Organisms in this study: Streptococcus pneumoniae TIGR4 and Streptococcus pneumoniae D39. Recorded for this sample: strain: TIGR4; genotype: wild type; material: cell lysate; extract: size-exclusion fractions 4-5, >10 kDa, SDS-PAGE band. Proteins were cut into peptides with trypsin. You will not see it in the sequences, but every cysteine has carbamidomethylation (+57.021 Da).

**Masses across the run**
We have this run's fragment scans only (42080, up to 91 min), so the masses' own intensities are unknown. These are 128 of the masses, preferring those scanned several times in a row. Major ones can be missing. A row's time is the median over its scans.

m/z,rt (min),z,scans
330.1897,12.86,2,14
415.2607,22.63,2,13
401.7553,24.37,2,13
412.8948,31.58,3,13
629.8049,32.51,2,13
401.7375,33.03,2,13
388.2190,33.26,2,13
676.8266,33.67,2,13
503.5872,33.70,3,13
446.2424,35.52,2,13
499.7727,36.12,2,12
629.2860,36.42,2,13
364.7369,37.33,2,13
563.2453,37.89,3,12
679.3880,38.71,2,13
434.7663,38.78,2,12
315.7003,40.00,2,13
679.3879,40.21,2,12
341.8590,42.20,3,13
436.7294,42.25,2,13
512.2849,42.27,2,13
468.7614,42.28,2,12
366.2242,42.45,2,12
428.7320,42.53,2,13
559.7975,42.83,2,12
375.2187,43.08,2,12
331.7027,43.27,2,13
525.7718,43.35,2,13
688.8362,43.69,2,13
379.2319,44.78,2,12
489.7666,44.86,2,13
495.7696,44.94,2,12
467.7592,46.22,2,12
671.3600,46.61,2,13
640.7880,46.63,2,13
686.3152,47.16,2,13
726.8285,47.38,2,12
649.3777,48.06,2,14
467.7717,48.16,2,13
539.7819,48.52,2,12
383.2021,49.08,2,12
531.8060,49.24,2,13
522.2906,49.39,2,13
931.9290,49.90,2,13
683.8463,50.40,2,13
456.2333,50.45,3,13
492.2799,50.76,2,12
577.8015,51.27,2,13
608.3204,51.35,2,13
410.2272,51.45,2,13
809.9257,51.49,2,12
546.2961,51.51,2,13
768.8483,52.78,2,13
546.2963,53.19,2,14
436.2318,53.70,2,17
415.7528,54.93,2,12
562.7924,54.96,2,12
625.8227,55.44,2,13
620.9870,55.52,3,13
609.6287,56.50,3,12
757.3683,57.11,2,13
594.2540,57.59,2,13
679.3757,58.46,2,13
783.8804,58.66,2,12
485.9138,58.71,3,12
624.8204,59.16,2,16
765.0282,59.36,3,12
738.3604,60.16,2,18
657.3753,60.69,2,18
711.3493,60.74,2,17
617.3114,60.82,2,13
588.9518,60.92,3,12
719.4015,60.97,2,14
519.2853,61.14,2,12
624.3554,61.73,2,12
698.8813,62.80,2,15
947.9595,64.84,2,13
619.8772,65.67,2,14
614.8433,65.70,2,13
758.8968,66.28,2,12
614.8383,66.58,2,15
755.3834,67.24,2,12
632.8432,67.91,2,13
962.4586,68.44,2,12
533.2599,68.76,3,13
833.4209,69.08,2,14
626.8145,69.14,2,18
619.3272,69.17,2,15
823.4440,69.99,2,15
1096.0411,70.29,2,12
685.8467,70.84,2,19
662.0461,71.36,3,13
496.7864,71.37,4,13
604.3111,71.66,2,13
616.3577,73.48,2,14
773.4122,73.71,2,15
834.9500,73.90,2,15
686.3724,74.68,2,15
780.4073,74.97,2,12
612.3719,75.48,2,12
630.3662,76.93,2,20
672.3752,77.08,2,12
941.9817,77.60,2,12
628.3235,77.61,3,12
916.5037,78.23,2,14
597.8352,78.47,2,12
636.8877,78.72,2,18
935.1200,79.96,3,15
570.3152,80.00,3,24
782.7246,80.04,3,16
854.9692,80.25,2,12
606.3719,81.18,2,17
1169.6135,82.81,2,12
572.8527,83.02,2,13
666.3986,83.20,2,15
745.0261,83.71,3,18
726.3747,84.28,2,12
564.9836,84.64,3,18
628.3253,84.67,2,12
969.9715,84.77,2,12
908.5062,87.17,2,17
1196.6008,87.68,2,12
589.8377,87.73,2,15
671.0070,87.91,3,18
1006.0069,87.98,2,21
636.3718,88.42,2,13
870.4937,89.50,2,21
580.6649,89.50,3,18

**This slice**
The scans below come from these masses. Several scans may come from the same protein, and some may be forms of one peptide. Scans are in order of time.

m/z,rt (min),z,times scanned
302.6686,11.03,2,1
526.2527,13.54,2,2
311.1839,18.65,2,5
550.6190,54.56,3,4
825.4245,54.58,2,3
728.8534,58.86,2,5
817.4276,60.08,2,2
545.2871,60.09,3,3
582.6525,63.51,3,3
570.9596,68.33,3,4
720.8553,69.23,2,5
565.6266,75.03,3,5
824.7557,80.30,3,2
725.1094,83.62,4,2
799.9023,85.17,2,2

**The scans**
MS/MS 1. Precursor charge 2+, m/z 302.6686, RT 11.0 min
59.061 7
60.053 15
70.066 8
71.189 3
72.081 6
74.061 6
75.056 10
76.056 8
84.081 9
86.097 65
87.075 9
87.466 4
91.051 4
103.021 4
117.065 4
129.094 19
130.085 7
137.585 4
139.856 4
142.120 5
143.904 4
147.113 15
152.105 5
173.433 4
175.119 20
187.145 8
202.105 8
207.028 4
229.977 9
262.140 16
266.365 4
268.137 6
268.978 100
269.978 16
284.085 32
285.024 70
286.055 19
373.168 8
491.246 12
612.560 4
Peptide candidates: unidentified

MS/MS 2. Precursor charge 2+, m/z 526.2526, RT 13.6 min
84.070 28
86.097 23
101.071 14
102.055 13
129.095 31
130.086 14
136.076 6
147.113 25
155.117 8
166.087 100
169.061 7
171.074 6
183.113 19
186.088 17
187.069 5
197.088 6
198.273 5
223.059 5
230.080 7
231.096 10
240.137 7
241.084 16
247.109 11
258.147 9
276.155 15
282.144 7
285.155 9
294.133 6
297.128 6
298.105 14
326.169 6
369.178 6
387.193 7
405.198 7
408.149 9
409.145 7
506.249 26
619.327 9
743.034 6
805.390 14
Peptide candidates:
1) VM[Oxidation]GEITEEK (near certain)
Explained peaks: 147.113 = y1, 276.155 = y2, 405.198 = y3, 506.249 = y4, 619.327 = y5, 805.390 = y7, 247.109 = b2, 130.086 = y1-NH3, 258.147 = y2-H2O, 387.193 = y3-H2O, 183.113 = b2-CH4SO, 369.178 = b4-CH4SO, 86.097 = imm(L/I), 102.055 = imm(E)

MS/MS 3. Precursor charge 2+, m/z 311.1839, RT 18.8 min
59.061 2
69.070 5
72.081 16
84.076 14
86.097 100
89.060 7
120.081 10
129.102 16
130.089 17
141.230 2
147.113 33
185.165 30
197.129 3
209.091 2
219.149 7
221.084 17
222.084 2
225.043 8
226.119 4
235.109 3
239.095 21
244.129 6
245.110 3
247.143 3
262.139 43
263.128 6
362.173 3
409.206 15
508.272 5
Peptide candidates: no reliable match

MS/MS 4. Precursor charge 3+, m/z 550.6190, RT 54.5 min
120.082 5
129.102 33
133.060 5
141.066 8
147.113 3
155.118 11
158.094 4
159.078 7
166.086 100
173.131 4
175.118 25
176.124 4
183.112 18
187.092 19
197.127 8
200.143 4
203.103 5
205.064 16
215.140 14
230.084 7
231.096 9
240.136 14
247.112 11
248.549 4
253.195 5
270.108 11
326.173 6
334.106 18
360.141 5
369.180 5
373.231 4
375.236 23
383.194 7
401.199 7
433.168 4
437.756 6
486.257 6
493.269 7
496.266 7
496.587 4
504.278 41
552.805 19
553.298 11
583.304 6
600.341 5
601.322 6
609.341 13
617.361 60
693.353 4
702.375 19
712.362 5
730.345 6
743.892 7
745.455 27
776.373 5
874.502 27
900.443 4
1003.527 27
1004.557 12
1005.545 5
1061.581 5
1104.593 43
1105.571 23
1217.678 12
Against scan 2, this peptide measures about 598.34 Da heavier. The peaks in common include that scan's b2. Shifted by that mass: that scan's y1 to 745.455 (y6 here), y2 to 874.502 (y7 here), y4 to 1104.593 (y9 here), y5 to 1217.678 (y10 here).
Peptide candidates:
1) VM[Oxidation]GEITEEKLETVR (near certain)
Explained peaks: 175.118 = y1, 375.236 = y3, 504.278 = y4, 617.361 = y5, 745.455 = y6, 373.231 = y6^2, 874.502 = y7, 437.756 = y7^2, 1104.593 = y9, 552.805 = y9^2, 1217.678 = y10, 609.341 = y10^2, 702.375 = y12^2, 247.112 = b2, 158.094 = y1-NH3, 600.341 = y5-NH3, 493.269 = y8-H2O^2, 183.112 = b2-CH4SO, 240.136 = b3-CH4SO, 369.180 = b4-CH4SO, 197.127 = internal-IT-H2O, 203.103 = internal-TE-CO, 205.064 = internal-M[Oxidation]G, 215.140 = internal-IT, 231.096 = internal-TE, 334.106 = internal-M[Oxidation]GE, 360.141 = internal-TEE, 176.124 = y1 iso1

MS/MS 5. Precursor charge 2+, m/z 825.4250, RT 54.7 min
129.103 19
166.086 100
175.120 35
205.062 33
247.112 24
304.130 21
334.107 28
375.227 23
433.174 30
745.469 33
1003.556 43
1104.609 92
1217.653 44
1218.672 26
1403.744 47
Same neutral mass as scan 4, in a different charge state and at about the same time. Shared peaks include that scan's b2, y1, y6, y9 and y10.
Peptide candidates:
1) VM[Oxidation]GEITEEKLETVR (near certain)
Explained peaks: 175.120 = y1, 745.469 = y6, 1003.556 = y8, 1104.609 = y9, 1217.653 = y10, 1403.744 = y12, 247.112 = b2, 304.130 = b3, 433.174 = b4, 334.107 = internal-M[Oxidation]GE

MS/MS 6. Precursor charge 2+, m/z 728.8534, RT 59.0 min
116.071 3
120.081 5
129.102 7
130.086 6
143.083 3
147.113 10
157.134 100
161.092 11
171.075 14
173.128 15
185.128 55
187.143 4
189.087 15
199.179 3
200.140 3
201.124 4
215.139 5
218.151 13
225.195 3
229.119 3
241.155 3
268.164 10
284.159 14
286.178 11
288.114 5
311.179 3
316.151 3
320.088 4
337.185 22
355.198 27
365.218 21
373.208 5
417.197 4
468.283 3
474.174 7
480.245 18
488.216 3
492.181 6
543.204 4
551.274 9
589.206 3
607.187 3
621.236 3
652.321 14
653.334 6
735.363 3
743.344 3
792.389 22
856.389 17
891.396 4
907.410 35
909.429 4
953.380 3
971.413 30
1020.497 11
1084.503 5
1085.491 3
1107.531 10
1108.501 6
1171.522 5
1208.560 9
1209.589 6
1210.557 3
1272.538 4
Peptide candidates:
1) AITSIDGM[Oxidation]TADFAK (near certain)
Explained peaks: 147.113 = y1, 218.151 = y2, 365.218 = y3, 480.245 = y4, 551.274 = y5, 652.321 = y6, 856.389 = y8, 971.413 = y9, 1084.503 = y10, 1171.522 = y11, 185.128 = b2, 286.178 = b3, 373.208 = b4, 129.102 = y1-H2O, 130.086 = y1-NH3, 200.140 = y2-H2O, 201.124 = y2-NH3, 735.363 = y7-CH4SO, 792.389 = y8-CH4SO, 907.410 = y9-CH4SO, 1020.497 = y10-CH4SO, 1107.531 = y11-CH4SO, 268.164 = b3-H2O, 355.198 = b4-H2O, 468.283 = b5-H2O, 157.134 = a2, 161.092 = internal-TS-CO, 171.075 = internal-TS-H2O, 187.143 = internal-IT-CO, 189.087 = internal-TS, 215.139 = internal-IT, 229.119 = internal-ID, 316.151 = internal-SID, 320.088 = internal-DGM[Oxidation], 417.197 = internal-TSID, 120.081 = imm(F)

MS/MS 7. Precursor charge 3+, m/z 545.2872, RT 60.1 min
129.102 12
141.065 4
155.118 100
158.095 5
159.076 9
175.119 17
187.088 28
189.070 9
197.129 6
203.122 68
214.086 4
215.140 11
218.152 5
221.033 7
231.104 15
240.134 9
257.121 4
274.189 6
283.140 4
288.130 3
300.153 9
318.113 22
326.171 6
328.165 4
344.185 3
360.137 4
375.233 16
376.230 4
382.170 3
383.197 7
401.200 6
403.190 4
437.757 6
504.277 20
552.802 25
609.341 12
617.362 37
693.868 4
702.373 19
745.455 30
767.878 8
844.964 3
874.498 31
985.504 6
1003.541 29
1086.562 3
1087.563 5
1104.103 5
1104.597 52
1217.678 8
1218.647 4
Relative to scan 4, this peptide measures about 16.00 Da lighter. The peaks in common include scan 4's y6, y7, y7^2, y9, y9^2, y10, y10^2 and y12^2.
Peptide candidates:
1) VMGEITEEKLETVR (near certain)
Explained peaks: 175.119 = y1, 274.189 = y2, 375.233 = y3, 504.277 = y4, 617.362 = y5, 745.455 = y6, 874.498 = y7, 437.757 = y7^2, 1003.541 = y8, 1104.597 = y9, 552.802 = y9^2, 1217.678 = y10, 609.341 = y10^2, 702.373 = y12^2, 158.095 = y1-NH3, 1086.562 = y9-H2O, 1087.563 = y9-NH3, 693.868 = y12-NH3^2, 203.122 = a2, 189.070 = internal-MG, 197.129 = internal-IT-H2O, 215.140 = internal-IT, 300.153 = internal-GEI, 318.113 = internal-MGE

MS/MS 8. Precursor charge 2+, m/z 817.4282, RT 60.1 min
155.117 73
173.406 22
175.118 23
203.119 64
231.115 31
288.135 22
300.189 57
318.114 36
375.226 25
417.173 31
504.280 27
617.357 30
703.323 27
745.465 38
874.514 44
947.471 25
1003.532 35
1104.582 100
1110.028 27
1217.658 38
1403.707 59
Same neutral mass as scan 7, in a different charge state and at about the same time. The peaks in common include that scan's y1, y3, y4, y5, y6, y8, y9 and y10.
Peptide candidates:
1) VMGEITEEKLETVR (near certain)
Explained peaks: 175.118 = y1, 375.226 = y3, 504.280 = y4, 617.357 = y5, 745.465 = y6, 1003.532 = y8, 1104.582 = y9, 1217.658 = y10, 1403.707 = y12, 231.115 = b2, 288.135 = b3, 417.173 = b4, 203.119 = a2

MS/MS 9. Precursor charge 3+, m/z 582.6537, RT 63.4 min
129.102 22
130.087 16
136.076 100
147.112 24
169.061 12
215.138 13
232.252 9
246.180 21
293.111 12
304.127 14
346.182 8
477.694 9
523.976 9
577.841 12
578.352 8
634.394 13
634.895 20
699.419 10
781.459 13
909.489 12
Peptide candidates: unidentified

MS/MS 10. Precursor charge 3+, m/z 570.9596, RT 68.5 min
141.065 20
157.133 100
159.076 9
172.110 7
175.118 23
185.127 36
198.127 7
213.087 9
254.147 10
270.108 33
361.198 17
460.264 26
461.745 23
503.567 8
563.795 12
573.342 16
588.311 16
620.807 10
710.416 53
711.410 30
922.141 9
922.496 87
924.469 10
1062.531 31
Peptide candidates:
1) ALGTELGM[Oxidation]PDHIVWR (near certain)
Explained peaks: 175.118 = y1, 361.198 = y2, 460.264 = y3, 573.342 = y4, 710.416 = y5, 922.496 = y7, 461.745 = y7^2, 185.127 = b2, 157.133 = a2, 141.065 = internal-GT-H2O, 159.076 = internal-GT, 213.087 = internal-PD

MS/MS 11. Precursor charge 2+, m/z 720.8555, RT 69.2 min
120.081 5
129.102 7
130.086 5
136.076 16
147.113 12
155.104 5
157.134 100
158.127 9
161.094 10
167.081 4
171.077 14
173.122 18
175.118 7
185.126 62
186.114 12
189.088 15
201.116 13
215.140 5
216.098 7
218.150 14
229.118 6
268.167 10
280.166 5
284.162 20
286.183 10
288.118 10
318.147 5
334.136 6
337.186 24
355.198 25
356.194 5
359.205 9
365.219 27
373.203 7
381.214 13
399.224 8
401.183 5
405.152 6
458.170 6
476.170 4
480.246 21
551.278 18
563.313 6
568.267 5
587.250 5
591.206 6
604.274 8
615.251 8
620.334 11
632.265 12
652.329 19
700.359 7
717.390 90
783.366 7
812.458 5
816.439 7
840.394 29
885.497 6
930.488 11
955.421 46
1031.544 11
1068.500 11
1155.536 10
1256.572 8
Compared with scan 6, the neutral mass is about 16.00 Da lighter. Recurring here: that scan's b2, b4, y1, y2, y3, y4, y5 and y6. Moved by the same mass: that scan's y8 to 840.394, y9 to 955.421, y10 to 1068.500, y11 to 1155.536.
Peptide candidates:
1) AITSIDGMTADFAK (near certain)
Explained peaks: 147.113 = y1, 218.150 = y2, 365.219 = y3, 480.246 = y4, 551.278 = y5, 652.329 = y6, 783.366 = y7, 840.394 = y8, 955.421 = y9, 1068.500 = y10, 1155.536 = y11, 1256.572 = y12, 185.126 = b2, 373.203 = b4, 129.102 = y1-H2O, 130.086 = y1-NH3, 268.167 = b3-H2O, 355.198 = b4-H2O, 157.134 = a2, 161.094 = internal-TS-CO, 171.077 = internal-TS-H2O, 189.088 = internal-TS, 215.140 = internal-IT, 229.118 = internal-ID, 288.118 = internal-TAD, 120.081 = imm(F)
Looks chimeric with: ANEM[Oxidation]GIPSLTVTNVPGSTLSR/3 at m/z 720.70, with 175.118 = y1, 563.313 = y5, 620.334 = y6, 632.265 = b6, 717.390 = y7, 1031.544 = y10

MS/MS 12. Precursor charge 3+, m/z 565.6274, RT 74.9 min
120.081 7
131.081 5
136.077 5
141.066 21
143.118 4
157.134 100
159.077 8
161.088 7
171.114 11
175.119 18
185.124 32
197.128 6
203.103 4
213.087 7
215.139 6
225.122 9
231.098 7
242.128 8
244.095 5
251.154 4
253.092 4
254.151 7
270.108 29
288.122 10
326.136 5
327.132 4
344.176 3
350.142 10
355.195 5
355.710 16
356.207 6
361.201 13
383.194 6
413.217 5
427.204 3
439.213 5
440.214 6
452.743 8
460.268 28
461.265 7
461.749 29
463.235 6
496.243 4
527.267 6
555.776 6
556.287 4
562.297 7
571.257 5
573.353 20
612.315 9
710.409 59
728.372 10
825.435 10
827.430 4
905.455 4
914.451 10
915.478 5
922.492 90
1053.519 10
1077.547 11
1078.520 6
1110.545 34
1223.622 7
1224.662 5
Against scan 10, this peptide measures about 16.00 Da lighter. The peaks in common include that scan's y1, y2, y3, y4, y5, y7 and y7^2.
Peptide candidates:
1) ALGTELGMPDHIVWR (near certain)
Explained peaks: 175.119 = y1, 361.201 = y2, 460.268 = y3, 573.353 = y4, 710.409 = y5, 355.710 = y5^2, 825.435 = y6, 413.217 = y6^2, 922.492 = y7, 461.749 = y7^2, 1053.519 = y8, 527.267 = y8^2, 1110.545 = y9, 555.776 = y9^2, 1223.622 = y10, 612.315 = y10^2, 344.176 = y2-NH3, 905.455 = y7-NH3, 452.743 = y7-H2O^2, 157.134 = a2, 131.081 = internal-GT-CO, 141.066 = internal-GT-H2O, 143.118 = internal-LG-CO, 159.077 = internal-GT, 171.114 = internal-LG, 203.103 = internal-TE-CO, 213.087 = internal-PD, 231.098 = internal-TE, 253.092 = internal-DH, 562.297 = internal-PDHIV

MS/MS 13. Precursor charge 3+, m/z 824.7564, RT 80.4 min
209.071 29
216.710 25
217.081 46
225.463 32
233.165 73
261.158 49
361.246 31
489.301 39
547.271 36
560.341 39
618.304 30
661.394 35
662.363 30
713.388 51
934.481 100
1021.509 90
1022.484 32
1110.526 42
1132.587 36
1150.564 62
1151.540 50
Peptide candidates:
1) FLAQGTLYTDVIESGTDTAQTIK (very likely)
Explained peaks: 361.246 = y3, 489.301 = y4, 560.341 = y5, 661.394 = y6, 934.481 = y9, 1021.509 = y10, 1150.564 = y11, 261.158 = b2, 1110.526 = b10, 713.388 = b7-H2O, 233.165 = a2, 217.081 = internal-TD

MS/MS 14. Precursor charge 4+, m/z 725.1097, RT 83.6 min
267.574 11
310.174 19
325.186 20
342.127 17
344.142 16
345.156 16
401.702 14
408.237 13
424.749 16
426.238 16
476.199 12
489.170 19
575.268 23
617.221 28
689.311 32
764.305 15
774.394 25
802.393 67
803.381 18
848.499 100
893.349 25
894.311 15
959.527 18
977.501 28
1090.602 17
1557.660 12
Peptide candidates:
1) SHHNVGGLPEDM[Oxidation]QFELIEPLNTLYK (very likely)
Explained peaks: 310.174 = y2, 848.499 = y7, 424.749 = y7^2, 1090.602 = y9, 476.199 = b4, 575.268 = b5, 689.311 = b7, 345.156 = b7^2, 802.393 = b8, 401.702 = b8^2, 959.527 = y8-H2O, 344.142 = b3-H2O, 325.186 = internal-PLN, 342.127 = internal-PED, 617.221 = internal-PEDM[Oxidation]Q

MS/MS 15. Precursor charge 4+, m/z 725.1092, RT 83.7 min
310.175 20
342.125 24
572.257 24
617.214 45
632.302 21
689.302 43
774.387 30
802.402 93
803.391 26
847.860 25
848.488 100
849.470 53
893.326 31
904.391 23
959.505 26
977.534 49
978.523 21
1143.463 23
Same precursor as scan 14 and at about the same time. Recurring here: that scan's b7, b8, y2 and y7.
Peptide candidates:
1) SHHNVGGLPEDM[Oxidation]QFELIEPLNTLYK (very likely)
Explained peaks: 310.175 = y2, 848.488 = y7, 977.534 = y8, 632.302 = b6, 689.302 = b7, 802.402 = b8, 572.257 = b11^2, 847.860 = b15^2, 904.391 = b16^2, 959.505 = y8-H2O

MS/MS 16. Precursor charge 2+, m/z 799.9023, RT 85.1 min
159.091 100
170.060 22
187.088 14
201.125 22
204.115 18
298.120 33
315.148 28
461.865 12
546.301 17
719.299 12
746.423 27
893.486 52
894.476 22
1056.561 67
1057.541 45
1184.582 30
Peptide candidates:
1) DIWQYFTVNTGVR (very likely)
Explained peaks: 546.301 = y5, 746.423 = y7, 893.486 = y8, 1056.561 = y9, 201.125 = a2, 315.148 = internal-WQ, 159.091 = imm(W)

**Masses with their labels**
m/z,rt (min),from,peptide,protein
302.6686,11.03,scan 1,no label,-
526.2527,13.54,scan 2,VM[Oxidation]GEITEEK,guaA
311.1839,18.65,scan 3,no label,-
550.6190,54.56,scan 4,VM[Oxidation]GEITEEKLETVR,guaA
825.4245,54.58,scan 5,VM[Oxidation]GEITEEKLETVR,guaA
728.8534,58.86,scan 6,AITSIDGM[Oxidation]TADFAK,guaA
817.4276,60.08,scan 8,VMGEITEEKLETVR,guaA
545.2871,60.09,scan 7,VMGEITEEKLETVR,guaA
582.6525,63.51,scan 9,no label,-
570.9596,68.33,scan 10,ALGTELGM[Oxidation]PDHIVWR,guaA
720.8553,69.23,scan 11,AITSIDGMTADFAK,guaA
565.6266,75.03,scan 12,ALGTELGMPDHIVWR,guaA
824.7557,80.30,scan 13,FLAQGTLYTDVIESGTDTAQTIK,guaA
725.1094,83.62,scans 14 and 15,SHHNVGGLPEDM[Oxidation]QFELIEPLNTLYK,guaA
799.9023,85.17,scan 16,DIWQYFTVNTGVR,guaA

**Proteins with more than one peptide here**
- Scans 2, 4, 5, 6, 7, 8, 10, 11, 12, 13, 14, 15 and 16: 7 peptides of GMP synthase [glutamine-hydrolyzing] (guaA, Q04JQ8). These scans cover residues 329-376, 381-395, 407-420, 438-450 and 469-482 of its 520 residues.